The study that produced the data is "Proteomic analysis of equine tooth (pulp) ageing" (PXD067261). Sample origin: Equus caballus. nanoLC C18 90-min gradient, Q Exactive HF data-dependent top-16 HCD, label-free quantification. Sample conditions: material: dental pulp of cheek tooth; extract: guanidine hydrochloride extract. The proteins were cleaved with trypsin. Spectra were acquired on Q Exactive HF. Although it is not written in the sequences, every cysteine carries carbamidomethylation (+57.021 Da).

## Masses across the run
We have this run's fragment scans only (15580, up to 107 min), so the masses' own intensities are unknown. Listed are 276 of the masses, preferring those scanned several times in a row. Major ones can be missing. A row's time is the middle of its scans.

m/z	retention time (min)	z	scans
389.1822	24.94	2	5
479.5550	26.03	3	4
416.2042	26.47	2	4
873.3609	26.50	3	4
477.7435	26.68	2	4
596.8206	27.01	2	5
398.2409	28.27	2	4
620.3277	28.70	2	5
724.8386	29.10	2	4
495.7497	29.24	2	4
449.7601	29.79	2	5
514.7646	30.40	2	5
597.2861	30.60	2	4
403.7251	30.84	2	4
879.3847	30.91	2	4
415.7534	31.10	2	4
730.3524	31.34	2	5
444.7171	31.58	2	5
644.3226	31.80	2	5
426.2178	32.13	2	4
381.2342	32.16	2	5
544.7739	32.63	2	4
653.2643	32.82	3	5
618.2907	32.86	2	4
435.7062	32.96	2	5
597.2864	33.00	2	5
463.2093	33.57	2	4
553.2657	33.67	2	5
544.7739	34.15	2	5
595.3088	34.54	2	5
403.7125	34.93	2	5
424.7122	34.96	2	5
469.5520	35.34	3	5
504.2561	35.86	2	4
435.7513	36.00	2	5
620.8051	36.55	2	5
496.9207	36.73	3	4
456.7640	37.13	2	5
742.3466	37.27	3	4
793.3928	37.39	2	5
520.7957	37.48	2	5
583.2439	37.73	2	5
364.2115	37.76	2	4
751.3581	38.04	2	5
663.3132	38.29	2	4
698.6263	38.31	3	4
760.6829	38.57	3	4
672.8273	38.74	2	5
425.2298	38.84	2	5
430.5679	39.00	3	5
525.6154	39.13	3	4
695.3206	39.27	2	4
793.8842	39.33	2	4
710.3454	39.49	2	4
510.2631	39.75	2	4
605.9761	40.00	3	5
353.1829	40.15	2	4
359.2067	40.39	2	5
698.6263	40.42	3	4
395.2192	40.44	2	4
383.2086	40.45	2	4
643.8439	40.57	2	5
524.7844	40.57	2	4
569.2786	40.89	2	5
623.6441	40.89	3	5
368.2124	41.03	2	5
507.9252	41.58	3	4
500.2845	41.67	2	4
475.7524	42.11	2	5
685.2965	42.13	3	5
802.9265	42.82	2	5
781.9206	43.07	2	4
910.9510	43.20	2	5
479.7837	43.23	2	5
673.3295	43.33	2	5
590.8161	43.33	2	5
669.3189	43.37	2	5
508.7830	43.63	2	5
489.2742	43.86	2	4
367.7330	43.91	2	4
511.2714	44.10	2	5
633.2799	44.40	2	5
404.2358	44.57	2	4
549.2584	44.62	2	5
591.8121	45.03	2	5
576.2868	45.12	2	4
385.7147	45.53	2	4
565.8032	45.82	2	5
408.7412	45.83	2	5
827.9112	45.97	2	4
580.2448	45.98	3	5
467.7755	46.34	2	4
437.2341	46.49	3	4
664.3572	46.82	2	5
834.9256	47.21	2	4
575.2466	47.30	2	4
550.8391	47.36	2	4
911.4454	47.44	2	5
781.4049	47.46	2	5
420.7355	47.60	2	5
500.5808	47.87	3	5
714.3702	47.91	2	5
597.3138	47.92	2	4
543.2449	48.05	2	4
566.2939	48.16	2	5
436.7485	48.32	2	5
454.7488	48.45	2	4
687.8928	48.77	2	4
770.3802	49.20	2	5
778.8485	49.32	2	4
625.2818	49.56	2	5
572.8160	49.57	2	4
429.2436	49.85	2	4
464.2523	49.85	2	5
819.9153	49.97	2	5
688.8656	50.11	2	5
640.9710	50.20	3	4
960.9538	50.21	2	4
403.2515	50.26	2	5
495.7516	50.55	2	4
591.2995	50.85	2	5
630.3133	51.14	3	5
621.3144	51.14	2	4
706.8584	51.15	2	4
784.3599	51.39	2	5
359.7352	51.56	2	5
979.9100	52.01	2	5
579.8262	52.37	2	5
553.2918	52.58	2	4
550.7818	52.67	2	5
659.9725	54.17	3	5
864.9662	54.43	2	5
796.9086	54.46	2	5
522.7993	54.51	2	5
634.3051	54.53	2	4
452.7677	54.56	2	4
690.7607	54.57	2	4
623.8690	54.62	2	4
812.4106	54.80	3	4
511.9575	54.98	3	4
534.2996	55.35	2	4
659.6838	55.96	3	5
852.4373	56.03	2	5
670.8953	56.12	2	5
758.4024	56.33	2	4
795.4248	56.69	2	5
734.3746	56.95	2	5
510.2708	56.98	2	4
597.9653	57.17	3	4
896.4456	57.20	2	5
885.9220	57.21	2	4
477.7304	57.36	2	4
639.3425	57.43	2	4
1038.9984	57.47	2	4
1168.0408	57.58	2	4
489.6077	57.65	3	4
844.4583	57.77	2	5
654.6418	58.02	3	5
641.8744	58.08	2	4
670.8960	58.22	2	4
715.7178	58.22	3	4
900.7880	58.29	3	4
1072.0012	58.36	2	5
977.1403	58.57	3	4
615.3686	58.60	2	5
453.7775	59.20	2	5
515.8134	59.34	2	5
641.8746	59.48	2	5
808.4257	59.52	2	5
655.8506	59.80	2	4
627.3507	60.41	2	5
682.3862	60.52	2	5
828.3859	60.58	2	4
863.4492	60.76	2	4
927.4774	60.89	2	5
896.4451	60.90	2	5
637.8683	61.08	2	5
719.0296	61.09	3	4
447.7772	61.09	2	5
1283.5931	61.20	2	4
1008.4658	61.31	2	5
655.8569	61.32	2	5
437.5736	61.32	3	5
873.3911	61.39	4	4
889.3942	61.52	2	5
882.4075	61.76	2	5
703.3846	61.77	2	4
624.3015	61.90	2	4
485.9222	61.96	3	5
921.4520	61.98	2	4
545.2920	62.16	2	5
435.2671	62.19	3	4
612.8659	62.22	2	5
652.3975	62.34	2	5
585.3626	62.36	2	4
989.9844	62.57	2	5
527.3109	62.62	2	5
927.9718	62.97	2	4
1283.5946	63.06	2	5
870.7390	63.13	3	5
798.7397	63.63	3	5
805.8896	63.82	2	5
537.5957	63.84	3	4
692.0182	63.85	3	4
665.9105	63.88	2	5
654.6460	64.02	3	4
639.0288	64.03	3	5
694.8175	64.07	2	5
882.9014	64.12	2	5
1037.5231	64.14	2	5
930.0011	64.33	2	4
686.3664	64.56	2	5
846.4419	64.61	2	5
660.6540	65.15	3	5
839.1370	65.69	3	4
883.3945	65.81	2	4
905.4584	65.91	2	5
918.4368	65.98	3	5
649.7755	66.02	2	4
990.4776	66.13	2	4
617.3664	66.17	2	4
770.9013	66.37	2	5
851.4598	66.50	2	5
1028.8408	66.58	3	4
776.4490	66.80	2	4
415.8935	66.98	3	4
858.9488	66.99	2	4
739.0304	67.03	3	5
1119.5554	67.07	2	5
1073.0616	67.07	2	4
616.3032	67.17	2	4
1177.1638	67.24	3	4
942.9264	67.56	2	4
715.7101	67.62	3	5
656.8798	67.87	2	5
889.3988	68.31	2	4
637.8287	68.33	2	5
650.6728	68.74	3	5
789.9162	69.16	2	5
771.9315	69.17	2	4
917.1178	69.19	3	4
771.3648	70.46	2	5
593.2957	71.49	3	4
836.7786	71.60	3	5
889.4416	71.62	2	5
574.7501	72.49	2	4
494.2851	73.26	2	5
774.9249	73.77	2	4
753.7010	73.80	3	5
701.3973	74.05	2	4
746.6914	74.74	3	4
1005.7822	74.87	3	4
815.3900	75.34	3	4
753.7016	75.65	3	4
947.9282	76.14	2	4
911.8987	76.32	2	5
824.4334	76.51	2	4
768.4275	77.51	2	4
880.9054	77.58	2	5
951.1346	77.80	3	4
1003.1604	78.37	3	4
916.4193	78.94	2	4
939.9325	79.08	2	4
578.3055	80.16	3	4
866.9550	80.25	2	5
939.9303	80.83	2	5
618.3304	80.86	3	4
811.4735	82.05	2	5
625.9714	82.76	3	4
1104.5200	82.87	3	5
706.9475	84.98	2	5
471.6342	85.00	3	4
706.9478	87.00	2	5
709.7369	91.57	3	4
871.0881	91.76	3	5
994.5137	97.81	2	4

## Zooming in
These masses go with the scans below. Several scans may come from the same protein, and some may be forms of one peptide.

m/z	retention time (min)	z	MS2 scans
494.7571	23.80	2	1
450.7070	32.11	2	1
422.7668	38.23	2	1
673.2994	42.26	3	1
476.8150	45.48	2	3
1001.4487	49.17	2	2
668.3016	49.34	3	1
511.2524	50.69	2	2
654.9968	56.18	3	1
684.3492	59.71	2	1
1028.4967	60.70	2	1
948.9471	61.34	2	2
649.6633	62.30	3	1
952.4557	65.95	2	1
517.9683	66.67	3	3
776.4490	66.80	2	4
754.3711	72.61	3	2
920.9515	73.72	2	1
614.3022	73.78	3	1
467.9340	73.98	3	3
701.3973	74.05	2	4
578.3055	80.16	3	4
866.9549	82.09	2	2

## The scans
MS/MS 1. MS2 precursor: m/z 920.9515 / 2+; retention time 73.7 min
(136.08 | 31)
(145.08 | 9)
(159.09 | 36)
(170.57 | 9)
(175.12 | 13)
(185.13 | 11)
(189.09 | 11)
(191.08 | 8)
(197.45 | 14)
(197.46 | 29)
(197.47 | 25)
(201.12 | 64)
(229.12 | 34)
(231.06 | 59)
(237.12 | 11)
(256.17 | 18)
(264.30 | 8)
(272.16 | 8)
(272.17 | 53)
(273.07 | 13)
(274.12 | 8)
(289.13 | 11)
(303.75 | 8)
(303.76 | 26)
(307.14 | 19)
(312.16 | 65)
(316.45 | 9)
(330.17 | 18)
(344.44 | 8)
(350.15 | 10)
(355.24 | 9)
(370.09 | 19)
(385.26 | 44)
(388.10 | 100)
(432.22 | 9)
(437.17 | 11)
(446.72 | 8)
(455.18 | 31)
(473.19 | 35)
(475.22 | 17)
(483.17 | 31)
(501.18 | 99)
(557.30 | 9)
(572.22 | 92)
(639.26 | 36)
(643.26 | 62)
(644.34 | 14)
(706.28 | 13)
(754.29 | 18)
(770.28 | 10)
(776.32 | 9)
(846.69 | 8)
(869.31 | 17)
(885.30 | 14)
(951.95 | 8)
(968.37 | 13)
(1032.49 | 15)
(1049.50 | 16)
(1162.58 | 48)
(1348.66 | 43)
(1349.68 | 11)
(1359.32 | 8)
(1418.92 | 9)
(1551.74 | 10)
Putative peptide: DITYWIQNYSGDLPR (confidence 0.99)
Protein: Matrix metalloproteinase-9 (MMP9, F7AGL5)
Fragment assignments:
312.16 b3-H2O
201.12 a2
272.17 y2
1162.58 y10
385.26 y3
1348.66 y11
159.09 immonium W
229.12 b2
136.08 immonium Y
330.17 b3
475.22 b4-H2O
1049.50 y9
1032.49 y9-NH3
644.34 y6
175.12 y1
1551.74 b13-H2O
557.30 y5

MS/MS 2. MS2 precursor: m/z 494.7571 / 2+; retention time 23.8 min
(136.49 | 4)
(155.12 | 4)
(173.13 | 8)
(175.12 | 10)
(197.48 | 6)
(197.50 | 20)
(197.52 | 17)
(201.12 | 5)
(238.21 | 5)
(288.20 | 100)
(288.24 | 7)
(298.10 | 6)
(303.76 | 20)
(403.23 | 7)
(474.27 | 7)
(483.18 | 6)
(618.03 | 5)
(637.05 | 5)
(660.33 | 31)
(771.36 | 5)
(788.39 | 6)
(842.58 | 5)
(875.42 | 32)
Putative peptide: ISQGEADIR (confidence 0.99)
Protein: Matrix metallopeptidase 8 (MMP8, A0A9L0SEN2)
Fragment assignments:
288.20 y2
875.42 y8
660.33 y6
175.12 y1
173.13 a2
474.27 y4
403.23 y3
788.39 y7
771.36 y7-NH3
201.12 b2

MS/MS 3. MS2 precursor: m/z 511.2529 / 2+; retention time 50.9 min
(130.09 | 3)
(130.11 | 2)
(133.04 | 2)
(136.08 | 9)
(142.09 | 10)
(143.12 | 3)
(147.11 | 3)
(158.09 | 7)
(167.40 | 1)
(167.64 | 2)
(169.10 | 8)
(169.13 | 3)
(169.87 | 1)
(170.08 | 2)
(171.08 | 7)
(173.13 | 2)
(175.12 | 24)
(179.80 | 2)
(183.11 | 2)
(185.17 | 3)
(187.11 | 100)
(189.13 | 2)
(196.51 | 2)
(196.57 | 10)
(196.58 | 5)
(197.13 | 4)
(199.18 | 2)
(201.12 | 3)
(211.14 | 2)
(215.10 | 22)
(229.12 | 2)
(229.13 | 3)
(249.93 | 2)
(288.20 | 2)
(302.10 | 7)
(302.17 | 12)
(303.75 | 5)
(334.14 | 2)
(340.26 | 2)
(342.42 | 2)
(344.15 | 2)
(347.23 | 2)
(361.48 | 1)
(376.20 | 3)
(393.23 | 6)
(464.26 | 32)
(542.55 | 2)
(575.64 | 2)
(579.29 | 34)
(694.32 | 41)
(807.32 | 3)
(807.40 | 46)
Putative peptide: DVIDDAFAR (confidence 0.99)
Protein: Matrix metalloproteinase-9 (MMP9, F7AGL5)
Fragment assignments:
187.11 a2
807.40 y7
694.32 y6
579.29 y5
464.26 y4
175.12 y1
215.10 b2
302.10 int(DDA)
158.09 y1-NH3
393.23 y3
201.12 int(ID-CO)
229.13 y2-NH3
376.20 y3-NH3
344.15 int(IDD)
229.12 int(ID)
334.14 int(DAF)

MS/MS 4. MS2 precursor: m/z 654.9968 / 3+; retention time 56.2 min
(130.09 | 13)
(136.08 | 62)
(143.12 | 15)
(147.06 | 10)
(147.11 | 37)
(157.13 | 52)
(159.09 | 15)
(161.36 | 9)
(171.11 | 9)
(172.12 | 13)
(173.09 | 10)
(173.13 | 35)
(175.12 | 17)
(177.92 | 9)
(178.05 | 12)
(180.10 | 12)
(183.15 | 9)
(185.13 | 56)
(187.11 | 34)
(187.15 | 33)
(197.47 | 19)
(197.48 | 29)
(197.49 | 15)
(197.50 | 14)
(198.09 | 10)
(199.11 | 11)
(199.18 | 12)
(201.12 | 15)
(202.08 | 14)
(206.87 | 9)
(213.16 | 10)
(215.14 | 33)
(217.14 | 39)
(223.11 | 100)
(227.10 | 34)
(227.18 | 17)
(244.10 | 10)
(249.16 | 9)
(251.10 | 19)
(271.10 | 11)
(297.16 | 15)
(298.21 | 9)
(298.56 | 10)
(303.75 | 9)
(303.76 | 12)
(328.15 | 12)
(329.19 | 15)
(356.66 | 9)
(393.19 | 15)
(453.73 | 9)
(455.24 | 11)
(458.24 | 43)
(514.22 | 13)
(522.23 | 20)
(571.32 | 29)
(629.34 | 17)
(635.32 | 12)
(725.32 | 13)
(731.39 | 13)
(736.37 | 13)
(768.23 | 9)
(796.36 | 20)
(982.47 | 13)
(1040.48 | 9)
Putative peptide: LALPETGELDSTTLEAM[Oxidation]R (confidence 0.90)
Protein: Matrix metalloproteinase-9 (MMP9, F7AGL5)
Fragment assignments:
185.13 b2
157.13 a2
458.24 y4-CH4SO
571.32 y5-CH4SO
522.23 y4
175.12 y1
329.19 y3-CH4SO
393.19 y3
736.37 y6
635.32 y5
298.21 b3

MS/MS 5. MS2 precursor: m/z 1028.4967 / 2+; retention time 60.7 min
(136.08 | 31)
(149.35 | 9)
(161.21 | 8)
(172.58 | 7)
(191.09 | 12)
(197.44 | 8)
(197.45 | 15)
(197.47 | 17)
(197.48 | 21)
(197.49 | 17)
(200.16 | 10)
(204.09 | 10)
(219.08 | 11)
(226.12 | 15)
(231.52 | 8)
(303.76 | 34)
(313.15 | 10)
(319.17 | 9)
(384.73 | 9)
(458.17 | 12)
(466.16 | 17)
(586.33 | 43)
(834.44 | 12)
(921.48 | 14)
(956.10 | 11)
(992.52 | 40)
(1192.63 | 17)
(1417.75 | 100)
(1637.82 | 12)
Putative peptide: SMEAGYPQSIASTFPGIGSR (confidence 0.90)
Protein: Matrix metallopeptidase 8 (MMP8, A0A9L0SEN2)
Fragment assignments:
1417.75 y14
586.33 y6
992.52 y10
136.08 immonium Y
1192.63 y12
226.12 int(PQ)
921.48 y9
1637.82 y16
834.44 y8
191.09 a2
458.17 b5-H2O
219.08 b2
313.15 int(PQS)
319.17 y3

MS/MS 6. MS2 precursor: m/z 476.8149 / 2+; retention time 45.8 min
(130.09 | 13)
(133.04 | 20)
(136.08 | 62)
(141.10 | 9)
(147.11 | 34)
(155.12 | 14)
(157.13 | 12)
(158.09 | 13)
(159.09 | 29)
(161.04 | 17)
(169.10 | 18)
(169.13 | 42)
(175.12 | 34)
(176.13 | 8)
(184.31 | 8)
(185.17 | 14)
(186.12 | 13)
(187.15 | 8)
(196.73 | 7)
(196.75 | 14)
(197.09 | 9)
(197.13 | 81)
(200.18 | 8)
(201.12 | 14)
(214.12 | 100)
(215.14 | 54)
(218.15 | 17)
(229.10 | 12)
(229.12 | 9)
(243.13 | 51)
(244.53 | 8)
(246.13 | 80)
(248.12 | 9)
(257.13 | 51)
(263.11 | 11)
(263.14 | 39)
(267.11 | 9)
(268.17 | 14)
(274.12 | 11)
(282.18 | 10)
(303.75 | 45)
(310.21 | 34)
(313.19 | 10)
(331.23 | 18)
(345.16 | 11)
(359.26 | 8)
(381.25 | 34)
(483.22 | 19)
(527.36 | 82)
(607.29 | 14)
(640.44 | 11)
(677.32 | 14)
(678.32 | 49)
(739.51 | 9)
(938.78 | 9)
Putative peptide: VNVIPVIAK (confidence 0.50) / VNIVPVIAK (confidence 0.45)
More than one peptide fits the precursor and some of the fragments.
Protein: Septin 10 (SEPTIN10, A0A9L0T5S2), if the peptide is right
Fragment assignments, taking the likeliest candidate:
214.12 b2
527.36 y5
381.25 int(PVIA)
310.21 int(VIP)
147.11 y1
331.23 y3
218.15 y2
201.12 y2-NH3
130.09 y1-NH3
186.12 a2
640.44 y6
313.19 b3
197.09 b2-NH3
739.51 y7

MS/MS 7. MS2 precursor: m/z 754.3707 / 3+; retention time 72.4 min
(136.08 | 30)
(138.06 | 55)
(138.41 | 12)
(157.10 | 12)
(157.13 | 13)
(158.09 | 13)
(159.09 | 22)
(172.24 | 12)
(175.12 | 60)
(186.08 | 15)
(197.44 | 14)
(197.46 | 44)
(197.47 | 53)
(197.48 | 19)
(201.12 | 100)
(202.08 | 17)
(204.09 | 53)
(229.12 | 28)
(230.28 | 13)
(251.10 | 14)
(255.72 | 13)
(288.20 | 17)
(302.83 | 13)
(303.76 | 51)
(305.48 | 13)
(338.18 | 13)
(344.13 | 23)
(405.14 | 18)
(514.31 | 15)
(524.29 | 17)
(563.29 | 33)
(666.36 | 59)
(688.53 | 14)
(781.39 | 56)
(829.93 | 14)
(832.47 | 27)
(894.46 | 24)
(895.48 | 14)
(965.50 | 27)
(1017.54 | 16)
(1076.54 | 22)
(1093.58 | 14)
Putative peptide: DISNYGFPSSVQAIDAAVSYR selected as M+1 (confidence 0.90)
Protein: Matrix metallopeptidase 8 (MMP8, A0A9L0SEN2)
Fragment assignments:
201.12 a2
175.12 y1
666.36 y6
781.39 y7
136.08 immonium Y
229.12 b2
965.50 y9
894.46 y8
1076.54 y10-NH3
524.29 y4
202.08 int(SN)
1093.58 y10
251.10 int(SY)
338.18 y2
158.09 y1-NH3

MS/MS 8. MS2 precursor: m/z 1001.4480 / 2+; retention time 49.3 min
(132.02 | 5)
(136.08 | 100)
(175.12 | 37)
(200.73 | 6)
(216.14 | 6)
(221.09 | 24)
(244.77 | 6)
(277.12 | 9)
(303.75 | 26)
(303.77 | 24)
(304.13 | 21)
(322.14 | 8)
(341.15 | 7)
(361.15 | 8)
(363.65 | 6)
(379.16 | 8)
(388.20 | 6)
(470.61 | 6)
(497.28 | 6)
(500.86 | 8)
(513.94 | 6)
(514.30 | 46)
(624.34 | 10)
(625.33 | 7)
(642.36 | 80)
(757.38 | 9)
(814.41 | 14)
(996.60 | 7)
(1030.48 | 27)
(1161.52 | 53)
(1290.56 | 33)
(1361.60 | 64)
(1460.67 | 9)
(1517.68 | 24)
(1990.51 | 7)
Putative peptide: YGYTGVAEMSEGDQPLER (confidence 0.90) / YGTYGVAEMSEGDQPLER (confidence 0.05)
Two adjacent residues could be the other way round.
Protein: Matrix metalloproteinase-9 (MMP9, F7AGL5)
Fragment assignments, taking the likeliest candidate:
136.08 immonium Y
642.36 y5
1361.60 y12
1161.52 y10
514.30 y4
175.12 y1
1290.56 y11
1030.48 y9
221.09 b2
1517.68 y14
304.13 int(GYT-H2O)
814.41 y7
624.34 y5-H2O
1460.67 y13
757.38 y6
379.16 int(GYTG)
322.14 int(GYT)
625.33 y5-NH3
341.15 int(DQP)
497.28 y4-NH3

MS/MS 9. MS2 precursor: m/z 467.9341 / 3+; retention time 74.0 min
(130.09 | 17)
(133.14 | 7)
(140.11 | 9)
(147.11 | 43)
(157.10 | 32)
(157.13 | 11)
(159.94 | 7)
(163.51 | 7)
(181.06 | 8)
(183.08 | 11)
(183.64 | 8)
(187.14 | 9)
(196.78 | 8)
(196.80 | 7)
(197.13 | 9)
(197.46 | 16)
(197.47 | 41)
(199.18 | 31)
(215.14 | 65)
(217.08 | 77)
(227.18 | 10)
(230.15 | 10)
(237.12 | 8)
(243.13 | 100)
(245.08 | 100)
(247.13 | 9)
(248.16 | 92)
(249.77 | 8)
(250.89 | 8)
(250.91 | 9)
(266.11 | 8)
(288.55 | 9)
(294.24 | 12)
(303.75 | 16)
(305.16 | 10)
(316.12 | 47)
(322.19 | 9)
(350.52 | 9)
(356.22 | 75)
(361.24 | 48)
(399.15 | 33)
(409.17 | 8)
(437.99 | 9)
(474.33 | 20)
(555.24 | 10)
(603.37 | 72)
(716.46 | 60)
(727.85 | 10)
Putative peptide: GVDEATIIEILTK (confidence 0.99)
Protein: Annexin A1 (ANXA1, Q8HZM6)
Fragment assignments:
248.16 y2
356.22 int(IIE)
603.37 y5
716.46 y6
361.24 y3
316.12 int(DEA)
147.11 y1
157.10 b2
474.33 y4
130.09 y1-NH3
230.15 y2-H2O
555.24 b6-H2O

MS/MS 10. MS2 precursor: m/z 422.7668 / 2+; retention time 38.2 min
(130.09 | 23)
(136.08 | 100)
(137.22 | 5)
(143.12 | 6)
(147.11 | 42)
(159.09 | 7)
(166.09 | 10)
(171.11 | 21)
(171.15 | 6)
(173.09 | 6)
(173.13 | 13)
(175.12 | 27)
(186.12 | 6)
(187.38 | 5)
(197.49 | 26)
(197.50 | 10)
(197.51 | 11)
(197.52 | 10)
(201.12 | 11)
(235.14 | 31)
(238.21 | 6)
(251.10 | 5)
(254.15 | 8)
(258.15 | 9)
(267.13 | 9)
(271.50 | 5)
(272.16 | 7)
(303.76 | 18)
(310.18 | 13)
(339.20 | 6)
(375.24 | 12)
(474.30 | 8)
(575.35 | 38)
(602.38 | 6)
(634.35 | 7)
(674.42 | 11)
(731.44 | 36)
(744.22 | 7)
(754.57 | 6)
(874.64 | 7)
Putative peptide: LGVTVLSR (confidence 0.50) / IGVTVLSR (confidence 0.50)
The sequence fits with Ile and with Leu.
Protein: Carbonyl reductase (NADPH) (LOC100061787, A0A3Q2IFZ6)
Fragment assignments, taking the likeliest candidate:
575.35 y5
731.44 y7
175.12 y1
171.11 b2
375.24 y3
674.42 y6
258.15 int(GVT)
474.30 y4
143.12 a2

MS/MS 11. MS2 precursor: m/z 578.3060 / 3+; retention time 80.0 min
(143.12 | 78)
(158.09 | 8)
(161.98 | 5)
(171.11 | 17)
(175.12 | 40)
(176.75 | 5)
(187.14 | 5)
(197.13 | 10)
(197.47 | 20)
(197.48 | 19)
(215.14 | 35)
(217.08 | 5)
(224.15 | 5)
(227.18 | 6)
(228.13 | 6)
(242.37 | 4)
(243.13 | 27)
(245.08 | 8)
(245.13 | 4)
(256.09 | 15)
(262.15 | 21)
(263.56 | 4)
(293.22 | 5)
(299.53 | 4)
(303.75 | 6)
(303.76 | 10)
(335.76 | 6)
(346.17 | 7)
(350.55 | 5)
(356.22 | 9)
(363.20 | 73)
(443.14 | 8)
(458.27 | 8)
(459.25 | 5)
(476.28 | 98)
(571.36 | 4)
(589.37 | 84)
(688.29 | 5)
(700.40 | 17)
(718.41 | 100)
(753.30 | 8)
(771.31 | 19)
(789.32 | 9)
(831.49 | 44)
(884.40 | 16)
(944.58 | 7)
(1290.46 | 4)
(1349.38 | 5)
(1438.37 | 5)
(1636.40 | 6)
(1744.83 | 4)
Putative peptide: GLGTDEDTLIEILTSR (confidence 0.99)
Protein: Annexin A1 (ANXA1, Q8HZM6)
Fragment assignments:
718.41 y6
476.28 y4
589.37 y5
143.12 a2
363.20 y3
831.49 y7
175.12 y1
215.14 int(TL)
243.13 int(IE)
262.15 y2
771.31 b8-H2O
171.11 b2
700.40 y6-H2O
884.40 b9-H2O
197.13 int(TL-H2O)
356.22 int(LIE)
789.32 b8
158.09 y1-NH3
245.08 int(DE)
458.27 y4-H2O
346.17 y3-NH3
944.58 y8
228.13 b3
227.18 int(LI)
217.08 int(TD)
187.14 int(TL-CO)
459.25 y4-NH3
571.36 y5-H2O
245.13 y2-NH3

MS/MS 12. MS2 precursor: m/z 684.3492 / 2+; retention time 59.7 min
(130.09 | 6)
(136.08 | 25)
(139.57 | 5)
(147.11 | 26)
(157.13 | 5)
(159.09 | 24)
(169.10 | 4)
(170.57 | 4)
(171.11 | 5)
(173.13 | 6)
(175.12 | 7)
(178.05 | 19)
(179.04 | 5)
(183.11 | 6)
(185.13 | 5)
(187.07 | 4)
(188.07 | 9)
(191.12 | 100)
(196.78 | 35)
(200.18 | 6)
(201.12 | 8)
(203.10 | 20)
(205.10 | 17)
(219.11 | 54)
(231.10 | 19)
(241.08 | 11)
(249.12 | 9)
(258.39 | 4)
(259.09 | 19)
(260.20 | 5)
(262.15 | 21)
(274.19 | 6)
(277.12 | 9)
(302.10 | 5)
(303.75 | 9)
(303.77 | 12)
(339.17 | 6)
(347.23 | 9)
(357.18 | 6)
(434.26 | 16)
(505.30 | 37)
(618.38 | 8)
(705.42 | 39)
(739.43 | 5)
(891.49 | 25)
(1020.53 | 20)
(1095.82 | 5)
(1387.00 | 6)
Putative peptide: AFEEWSIASSLK (confidence 0.99)
Protein: Matrix metallopeptidase 8 (MMP8, A0A9L0SEN2)
Fragment assignments:
191.12 a2
219.11 b2
705.42 y7
505.30 y5
147.11 y1
891.49 y8
159.09 immonium W
1020.53 y9
259.09 int(EE)
231.10 int(EE-CO)
434.26 y4
241.08 int(EE-H2O)
277.12 int(FE)
249.12 int(FE-CO)
347.23 y3
618.38 y6
201.12 int(SI)
130.09 y1-NH3
173.13 int(SI-CO)
183.11 int(SI-H2O)
185.13 int(IA)
157.13 int(IA-CO)
260.20 y2

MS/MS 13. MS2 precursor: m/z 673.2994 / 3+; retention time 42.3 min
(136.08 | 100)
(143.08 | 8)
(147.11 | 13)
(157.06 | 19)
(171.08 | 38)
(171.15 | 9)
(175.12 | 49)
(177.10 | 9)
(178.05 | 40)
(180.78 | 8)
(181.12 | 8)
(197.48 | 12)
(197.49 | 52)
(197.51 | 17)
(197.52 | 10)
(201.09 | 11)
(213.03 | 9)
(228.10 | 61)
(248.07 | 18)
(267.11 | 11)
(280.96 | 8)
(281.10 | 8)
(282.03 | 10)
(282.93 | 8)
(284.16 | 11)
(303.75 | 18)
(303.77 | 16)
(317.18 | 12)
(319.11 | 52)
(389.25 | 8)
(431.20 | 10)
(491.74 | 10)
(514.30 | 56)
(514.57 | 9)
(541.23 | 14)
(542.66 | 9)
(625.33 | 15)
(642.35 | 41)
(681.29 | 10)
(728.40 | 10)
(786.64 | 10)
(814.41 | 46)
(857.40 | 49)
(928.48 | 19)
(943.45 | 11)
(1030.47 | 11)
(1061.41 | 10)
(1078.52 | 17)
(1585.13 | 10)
Relative to scan 8, this peptide measures about 15.99 Da heavier. Recurring here: scan 8's y1, y4, y5, y7 and y9.
Putative peptide: YGYTGVAEM[Oxidation]SEGDQPLER (confidence 0.90)
Protein: Matrix metalloproteinase-9 (MMP9, F7AGL5)
Fragment assignments:
136.08 immonium Y
514.30 y4
175.12 y1
814.41 y7
642.35 y5
625.33 y5-NH3
943.45 y8
1030.47 y9

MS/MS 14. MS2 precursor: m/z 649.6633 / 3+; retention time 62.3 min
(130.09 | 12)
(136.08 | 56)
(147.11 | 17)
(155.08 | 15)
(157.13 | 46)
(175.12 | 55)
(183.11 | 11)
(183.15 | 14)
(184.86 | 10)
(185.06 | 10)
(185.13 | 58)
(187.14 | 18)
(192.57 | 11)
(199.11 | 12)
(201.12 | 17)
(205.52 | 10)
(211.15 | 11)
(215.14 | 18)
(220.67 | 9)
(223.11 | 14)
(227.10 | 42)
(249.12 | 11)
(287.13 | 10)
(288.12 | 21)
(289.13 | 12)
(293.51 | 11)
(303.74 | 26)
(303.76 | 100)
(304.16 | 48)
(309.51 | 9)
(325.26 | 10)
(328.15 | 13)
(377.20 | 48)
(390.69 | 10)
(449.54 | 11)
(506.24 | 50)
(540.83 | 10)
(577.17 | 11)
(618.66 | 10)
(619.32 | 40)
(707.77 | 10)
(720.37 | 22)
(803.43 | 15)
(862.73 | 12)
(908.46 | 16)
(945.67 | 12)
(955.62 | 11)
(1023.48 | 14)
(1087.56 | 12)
Relative to scan 4, the neutral mass is about 16.00 Da lighter. Shared peaks include that scan's b2 and y1. Shifted by that mass: that scan's y3 to 377.20, y4 to 506.24, y5 to 619.32, y6 to 720.37.
Putative peptide: LALPETGELDSTTLEAMR (confidence 0.90)
Protein: Matrix metalloproteinase-9 (MMP9, F7AGL5)
Fragment assignments:
185.13 b2
175.12 y1
506.24 y4
377.20 y3
157.13 a2
619.32 y5
720.37 y6
288.12 int(ETG)
908.46 y8
1023.48 y9
328.15 int(PET)
289.13 y2-NH3

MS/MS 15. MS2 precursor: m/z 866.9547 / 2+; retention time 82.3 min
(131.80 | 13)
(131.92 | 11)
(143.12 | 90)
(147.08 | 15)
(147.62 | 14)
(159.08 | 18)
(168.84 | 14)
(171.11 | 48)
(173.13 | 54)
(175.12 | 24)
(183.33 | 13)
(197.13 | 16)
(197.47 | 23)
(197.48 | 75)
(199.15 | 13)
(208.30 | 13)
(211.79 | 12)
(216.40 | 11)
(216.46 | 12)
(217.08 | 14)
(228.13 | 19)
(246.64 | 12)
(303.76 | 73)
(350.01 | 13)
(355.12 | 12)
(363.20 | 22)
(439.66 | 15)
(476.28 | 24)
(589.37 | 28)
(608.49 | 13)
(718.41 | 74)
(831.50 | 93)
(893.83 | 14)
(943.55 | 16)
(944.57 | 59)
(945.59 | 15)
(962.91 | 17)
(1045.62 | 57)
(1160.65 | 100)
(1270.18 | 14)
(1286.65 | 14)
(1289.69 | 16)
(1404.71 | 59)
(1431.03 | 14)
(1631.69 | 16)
Same neutral mass as scan 11, at another charge, but 2 min later. The peaks in common include scan 11's b3, y1, y3, y4, y5, y6, y7 and y8.
Putative peptide: GLGTDEDTLIEILTSR (confidence 0.99)
Protein: Annexin A1 (ANXA1, Q8HZM6)
Fragment assignments:
1160.65 y10
831.50 y7
143.12 a2
718.41 y6
944.57 y8
1404.71 y12
1045.62 y9
171.11 b2
589.37 y5
175.12 y1
476.28 y4
363.20 y3
228.13 b3
159.08 int(GT)
1289.69 y11
217.08 int(TD)

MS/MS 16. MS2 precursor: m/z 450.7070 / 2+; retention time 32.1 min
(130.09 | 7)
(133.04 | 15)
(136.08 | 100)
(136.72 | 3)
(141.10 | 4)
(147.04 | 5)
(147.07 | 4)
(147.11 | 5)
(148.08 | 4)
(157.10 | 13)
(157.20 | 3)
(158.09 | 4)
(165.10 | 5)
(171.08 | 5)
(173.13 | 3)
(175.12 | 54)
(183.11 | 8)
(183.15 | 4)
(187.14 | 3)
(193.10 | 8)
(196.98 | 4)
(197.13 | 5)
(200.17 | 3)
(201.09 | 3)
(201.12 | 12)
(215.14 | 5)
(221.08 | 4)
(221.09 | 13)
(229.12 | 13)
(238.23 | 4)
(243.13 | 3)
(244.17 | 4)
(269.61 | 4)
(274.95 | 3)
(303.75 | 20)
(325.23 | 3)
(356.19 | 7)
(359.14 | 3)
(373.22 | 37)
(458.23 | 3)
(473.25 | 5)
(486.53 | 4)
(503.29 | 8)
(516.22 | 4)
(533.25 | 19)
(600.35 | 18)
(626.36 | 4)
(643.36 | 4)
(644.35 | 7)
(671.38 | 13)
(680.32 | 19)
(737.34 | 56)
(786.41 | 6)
Putative peptide: YGFCPTR (confidence 0.99)
Protein: Matrix metalloproteinase-9 (MMP9, F7AGL5)
Fragment assignments:
136.08 immonium Y
737.34 y6
175.12 y1
373.22 y3
680.32 y5
533.25 y4
133.04 immonium C(cam)
221.09 b2
193.10 a2
356.19 y3-NH3
516.22 y4-NH3
158.09 y1-NH3
359.14 int(CPT)

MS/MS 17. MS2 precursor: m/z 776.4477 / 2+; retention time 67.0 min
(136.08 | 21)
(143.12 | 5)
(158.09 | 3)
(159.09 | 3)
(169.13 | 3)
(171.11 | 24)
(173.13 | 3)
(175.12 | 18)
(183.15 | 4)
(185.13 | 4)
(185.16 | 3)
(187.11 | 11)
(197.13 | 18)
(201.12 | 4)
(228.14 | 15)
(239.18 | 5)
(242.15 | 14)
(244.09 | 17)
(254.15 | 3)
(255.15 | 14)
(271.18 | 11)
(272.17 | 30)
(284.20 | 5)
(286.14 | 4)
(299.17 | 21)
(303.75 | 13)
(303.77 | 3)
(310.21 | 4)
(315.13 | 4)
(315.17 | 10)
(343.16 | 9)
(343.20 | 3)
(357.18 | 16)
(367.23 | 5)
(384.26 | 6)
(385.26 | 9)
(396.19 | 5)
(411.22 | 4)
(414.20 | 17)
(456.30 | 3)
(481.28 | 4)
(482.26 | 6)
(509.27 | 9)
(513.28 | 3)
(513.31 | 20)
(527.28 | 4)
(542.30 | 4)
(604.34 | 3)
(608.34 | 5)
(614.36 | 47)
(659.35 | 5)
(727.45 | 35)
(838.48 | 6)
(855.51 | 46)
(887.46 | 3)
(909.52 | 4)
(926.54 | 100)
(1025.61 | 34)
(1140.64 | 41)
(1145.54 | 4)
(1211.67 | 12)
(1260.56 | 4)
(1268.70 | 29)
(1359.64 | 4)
Putative peptide: LGLGADVAQITGALPR (confidence 0.99)
Protein: Matrix metalloproteinase-9 (MMP9, F7AGL5)
Fragment assignments:
926.54 y9
614.36 y6
855.51 y8
1140.64 y11
727.45 y7
1025.61 y10
272.17 y2
1268.70 y13
171.11 b2
299.17 int(VAQ)
513.31 y5
175.12 y1
244.09 int(GAD)
414.20 int(DVAQ)
357.18 int(LGAD)
228.14 int(GLG)
255.15 y2-NH3
242.15 int(QI)
1211.67 y12
509.27 b6-H2O
385.26 y3
343.16 int(GADV)
838.48 y8-NH3
284.20 b3
143.12 a2
608.34 b7-H2O
185.13 int(AL)
286.14 int(ADV)
909.52 y9-NH3
527.28 b6
343.20 int(QIT)
158.09 y1-NH3
456.30 y4

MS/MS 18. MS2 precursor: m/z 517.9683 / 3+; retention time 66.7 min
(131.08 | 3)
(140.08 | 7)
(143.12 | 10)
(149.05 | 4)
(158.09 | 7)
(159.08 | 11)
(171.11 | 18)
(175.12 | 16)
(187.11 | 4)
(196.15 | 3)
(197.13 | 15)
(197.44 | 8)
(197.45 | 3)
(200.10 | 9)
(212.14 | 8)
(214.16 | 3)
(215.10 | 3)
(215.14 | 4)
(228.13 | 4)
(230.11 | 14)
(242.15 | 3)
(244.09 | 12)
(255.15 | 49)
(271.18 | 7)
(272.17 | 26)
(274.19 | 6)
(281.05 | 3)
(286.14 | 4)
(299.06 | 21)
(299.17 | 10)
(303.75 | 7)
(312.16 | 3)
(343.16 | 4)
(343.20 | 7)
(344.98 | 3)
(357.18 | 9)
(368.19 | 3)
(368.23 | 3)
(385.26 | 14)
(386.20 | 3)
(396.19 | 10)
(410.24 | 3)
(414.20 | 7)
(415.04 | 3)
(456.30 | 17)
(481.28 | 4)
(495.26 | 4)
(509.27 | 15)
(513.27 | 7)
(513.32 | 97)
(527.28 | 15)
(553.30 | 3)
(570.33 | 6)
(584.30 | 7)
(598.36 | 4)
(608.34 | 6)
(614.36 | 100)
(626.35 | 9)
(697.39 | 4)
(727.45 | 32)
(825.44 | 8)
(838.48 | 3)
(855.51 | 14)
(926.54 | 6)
The same neutral mass as scan 17, in a different charge state and at about the same time. The peaks in common include scan 17's y2, y3, y4, y5, y6, y7, y8 and y9.
Putative peptide: LGLGADVAQITGALPR (confidence 0.99)
Protein: Matrix metalloproteinase-9 (MMP9, F7AGL5)
Fragment assignments:
614.36 y6
513.32 y5
255.15 y2-NH3
727.45 y7
272.17 y2
171.11 b2
456.30 y4
175.12 y1
509.27 b6-H2O
197.13 int(IT-H2O)
527.28 b6
230.11 int(TGA)
385.26 y3
855.51 y8
244.09 int(GAD)
159.08 int(TG)
299.17 y6-NH3^2
143.12 a2
626.35 b7
357.18 int(LGAD)
200.10 int(AQ)
825.44 b9
414.20 int(DVAQ)
343.20 int(QIT)
158.09 y1-NH3
926.54 y9
608.34 b7-H2O
286.14 int(ADV)
187.11 int(DV-CO)
598.36 a7
343.16 int(GADV)
215.14 int(IT)
228.13 int(GLG)
697.39 b8
242.15 int(QI)
368.23 y3-NH3
214.16 int(QI-CO)
838.48 y8-NH3
131.08 int(TG-CO)
215.10 int(DV)

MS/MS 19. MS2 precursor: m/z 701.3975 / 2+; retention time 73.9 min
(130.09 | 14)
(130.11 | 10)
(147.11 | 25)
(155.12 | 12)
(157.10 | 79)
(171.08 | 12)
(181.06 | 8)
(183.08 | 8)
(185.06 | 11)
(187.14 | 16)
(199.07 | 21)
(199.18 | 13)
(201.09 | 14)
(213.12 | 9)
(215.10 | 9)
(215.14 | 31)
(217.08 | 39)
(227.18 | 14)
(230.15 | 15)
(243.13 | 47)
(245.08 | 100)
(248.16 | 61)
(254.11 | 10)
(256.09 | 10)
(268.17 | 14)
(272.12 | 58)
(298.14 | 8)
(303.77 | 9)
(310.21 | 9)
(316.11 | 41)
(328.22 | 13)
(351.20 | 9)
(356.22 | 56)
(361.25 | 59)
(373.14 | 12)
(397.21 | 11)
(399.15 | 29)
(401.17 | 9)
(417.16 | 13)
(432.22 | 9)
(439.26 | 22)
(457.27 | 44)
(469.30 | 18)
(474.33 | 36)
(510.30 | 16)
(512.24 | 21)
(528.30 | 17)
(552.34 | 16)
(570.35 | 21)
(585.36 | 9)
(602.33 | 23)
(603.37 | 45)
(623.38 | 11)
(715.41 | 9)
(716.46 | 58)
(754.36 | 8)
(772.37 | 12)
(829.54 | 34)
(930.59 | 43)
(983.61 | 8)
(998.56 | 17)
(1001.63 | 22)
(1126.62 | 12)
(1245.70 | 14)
The same neutral mass as scan 9, at another charge and at about the same time. Shared peaks include scan 9's b2, y1, y2, y3, y4, y5 and y6.
Putative peptide: GVDEATIIEILTK (confidence 0.99)
Protein: Annexin A1 (ANXA1, Q8HZM6)
Fragment assignments:
245.08 int(DE)
157.10 b2
248.16 y2
361.25 y3
272.12 b3
716.46 y6
356.22 int(IIE)
243.13 int(IE)
603.37 y5
457.27 int(TIIE)
930.59 y8
316.11 int(DEA)
217.08 int(DE-CO)
474.33 y4
829.54 y7
215.14 int(TI)
147.11 y1
1001.63 y9
469.30 int(IIEI)
187.14 int(TI-CO)
230.15 y2-H2O
1245.70 y11
201.09 int(EA)
130.09 y1-NH3
227.18 int(II)
328.22 int(TII)
199.18 int(II-CO)
417.16 int(DEAT)
254.11 b3-H2O
401.17 b4
215.10 int(VD)
310.21 int(TII-H2O)
585.36 y5-H2O
183.08 int(EA-H2O)
983.61 y9-H2O

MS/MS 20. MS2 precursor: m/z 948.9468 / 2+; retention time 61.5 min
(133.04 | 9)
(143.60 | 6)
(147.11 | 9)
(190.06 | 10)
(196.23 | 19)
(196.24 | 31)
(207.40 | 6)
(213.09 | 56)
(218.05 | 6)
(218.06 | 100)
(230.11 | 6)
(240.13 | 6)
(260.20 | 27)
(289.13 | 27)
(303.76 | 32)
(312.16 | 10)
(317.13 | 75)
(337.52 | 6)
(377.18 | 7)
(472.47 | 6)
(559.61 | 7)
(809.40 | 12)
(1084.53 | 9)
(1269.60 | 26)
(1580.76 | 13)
Putative peptide: CGVPDVGQFQTFEGDLK (confidence 0.90)
Protein: Matrix metalloproteinase-9 (MMP9, F7AGL5)
Fragment assignments:
218.06 b2
317.13 b3
213.09 int(PD)
260.20 y2
289.13 a3
1269.60 y11
1580.76 y14
809.40 y7
190.06 a2
312.16 int(VPD)
1084.53 y9
133.04 a1
147.11 y1
377.18 int(FQT)
230.11 int(QT)

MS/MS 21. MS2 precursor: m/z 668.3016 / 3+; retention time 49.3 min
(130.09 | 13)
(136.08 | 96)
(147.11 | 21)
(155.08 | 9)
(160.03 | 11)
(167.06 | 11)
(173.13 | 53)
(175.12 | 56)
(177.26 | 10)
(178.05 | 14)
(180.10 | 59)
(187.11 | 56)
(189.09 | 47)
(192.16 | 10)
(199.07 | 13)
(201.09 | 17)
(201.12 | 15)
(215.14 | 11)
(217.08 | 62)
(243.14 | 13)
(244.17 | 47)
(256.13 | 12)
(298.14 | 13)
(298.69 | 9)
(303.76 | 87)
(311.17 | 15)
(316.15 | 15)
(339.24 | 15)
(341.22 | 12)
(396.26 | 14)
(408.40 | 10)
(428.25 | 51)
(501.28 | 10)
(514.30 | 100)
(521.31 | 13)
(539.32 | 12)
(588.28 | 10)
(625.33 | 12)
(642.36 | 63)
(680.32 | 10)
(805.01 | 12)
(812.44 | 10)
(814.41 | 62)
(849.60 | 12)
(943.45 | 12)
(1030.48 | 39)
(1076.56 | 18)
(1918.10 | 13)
Putative peptide: YGYTGVAEMSEGDQPLER selected as M+1 (confidence 0.90)
Protein: Matrix metalloproteinase-9 (MMP9, F7AGL5)
Fragment assignments:
514.30 y4
136.08 immonium Y
642.36 y5
814.41 y7
175.12 y1
1030.48 y9
625.33 y5-NH3
943.45 y8

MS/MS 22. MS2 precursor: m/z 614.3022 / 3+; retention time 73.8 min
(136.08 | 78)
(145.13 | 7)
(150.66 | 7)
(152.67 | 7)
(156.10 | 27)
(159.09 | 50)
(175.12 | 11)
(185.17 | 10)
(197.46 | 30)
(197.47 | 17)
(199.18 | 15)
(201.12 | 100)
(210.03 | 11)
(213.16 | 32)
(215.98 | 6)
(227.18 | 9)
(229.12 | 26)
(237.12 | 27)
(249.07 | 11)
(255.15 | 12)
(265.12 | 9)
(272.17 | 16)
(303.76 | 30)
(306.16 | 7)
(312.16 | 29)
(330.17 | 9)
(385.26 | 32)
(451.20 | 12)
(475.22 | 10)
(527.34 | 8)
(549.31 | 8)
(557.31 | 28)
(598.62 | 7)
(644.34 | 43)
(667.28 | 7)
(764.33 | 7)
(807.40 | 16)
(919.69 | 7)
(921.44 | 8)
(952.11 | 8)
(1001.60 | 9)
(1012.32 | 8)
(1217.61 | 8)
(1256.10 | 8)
The same neutral mass as scan 1, at another charge and at about the same time. Shared peaks include that scan's b2, b3, y1, y2, y3, y5 and y6.
Putative peptide: DITYWIQNYSGDLPR (confidence 0.99)
Protein: Matrix metalloproteinase-9 (MMP9, F7AGL5)
Fragment assignments:
201.12 a2
136.08 immonium Y
159.09 immonium W
644.34 y6
385.26 y3
312.16 b3-H2O
557.31 y5
237.12 int(TY-CO)
229.12 b2
272.17 y2
807.40 y7
451.20 int(TYW)
255.15 y2-NH3
175.12 y1
475.22 b4-H2O
265.12 int(TY)
330.17 b3
921.44 y8

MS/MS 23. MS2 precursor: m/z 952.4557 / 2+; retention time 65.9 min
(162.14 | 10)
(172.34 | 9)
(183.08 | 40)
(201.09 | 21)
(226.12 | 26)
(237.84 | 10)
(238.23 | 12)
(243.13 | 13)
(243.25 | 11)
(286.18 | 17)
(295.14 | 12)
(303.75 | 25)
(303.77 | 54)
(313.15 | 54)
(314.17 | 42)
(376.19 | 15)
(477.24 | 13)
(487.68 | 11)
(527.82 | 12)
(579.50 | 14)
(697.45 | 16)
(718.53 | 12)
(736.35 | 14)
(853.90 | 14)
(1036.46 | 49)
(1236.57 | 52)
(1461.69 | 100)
Putative peptide: [Acetyl]-SALEPQSINWQMTSNR (confidence 0.99)
Protein: protein-glutamine gamma-glutamyltransferase (TGM3, F6YMM5)
Fragment assignments:
1461.69 y12
313.15 int(PQS)
1236.57 y10
1036.46 y8
314.17 b3
183.08 b2-H2O
226.12 int(PQ)
201.09 b2
286.18 a3
376.19 y3
736.35 y6
243.13 int(LE)
477.24 y4
295.14 int(PQS-H2O)

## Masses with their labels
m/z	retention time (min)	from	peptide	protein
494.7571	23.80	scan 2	ISQGEADIR	MMP8
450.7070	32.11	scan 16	YGFCPTR	MMP9
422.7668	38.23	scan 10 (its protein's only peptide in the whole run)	LGVTVLSR (I or L uncertain)	Carbonyl reductase (NADPH) (A0A3Q2IFZ6) (rests on one peptide)
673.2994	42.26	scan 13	YGYTGVAEM[Oxidation]SEGDQPLER	MMP9
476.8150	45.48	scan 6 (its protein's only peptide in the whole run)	VNVIPVIAK (uncertain)	SEPTIN10, if the peptide is right (rests on one peptide)
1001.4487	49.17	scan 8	YGYTGVAEMSEGDQPLER	MMP9
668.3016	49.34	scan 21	YGYTGVAEMSEGDQPLER selected as M+1	MMP9
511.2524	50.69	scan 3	DVIDDAFAR	MMP9
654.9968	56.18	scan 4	LALPETGELDSTTLEAM[Oxidation]R	MMP9
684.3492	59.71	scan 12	AFEEWSIASSLK	MMP8
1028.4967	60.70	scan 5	SMEAGYPQSIASTFPGIGSR	MMP8
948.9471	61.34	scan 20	CGVPDVGQFQTFEGDLK	MMP9
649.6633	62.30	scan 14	LALPETGELDSTTLEAMR	MMP9
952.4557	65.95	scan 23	[Acetyl]-SALEPQSINWQMTSNR	TGM3
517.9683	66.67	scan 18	LGLGADVAQITGALPR	MMP9
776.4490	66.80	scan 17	LGLGADVAQITGALPR	MMP9
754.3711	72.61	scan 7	DISNYGFPSSVQAIDAAVSYR selected as M+1	MMP8
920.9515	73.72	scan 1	DITYWIQNYSGDLPR	MMP9
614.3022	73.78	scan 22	DITYWIQNYSGDLPR	MMP9
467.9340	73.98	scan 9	GVDEATIIEILTK	ANXA1
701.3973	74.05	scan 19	GVDEATIIEILTK	ANXA1
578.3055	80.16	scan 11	GLGTDEDTLIEILTSR	ANXA1
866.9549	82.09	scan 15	GLGTDEDTLIEILTSR	ANXA1

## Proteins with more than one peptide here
- Scans 1, 3, 4, 8, 13, 14, 16, 17, 18, 20, 21 and 22: 7 peptides of Matrix metalloproteinase-9 (MMP9, F7AGL5). These scans cover residues 52-69, 78-95, 99-115, 120-143, 326-332 and 611-626 of its 714 residues.
- Scans 2, 5, 7 and 12: 4 peptides of Matrix metallopeptidase 8 (MMP8, A0A9L0SEN2). These scans cover residues 211-222, 226-234, 439-459 and 479-498 of its 542 residues.
- Scans 9, 11, 15 and 19: 2 peptides of Annexin A1 (ANXA1, Q8HZM6). These scans cover residues 59-71 and 129-144 of its 346 residues.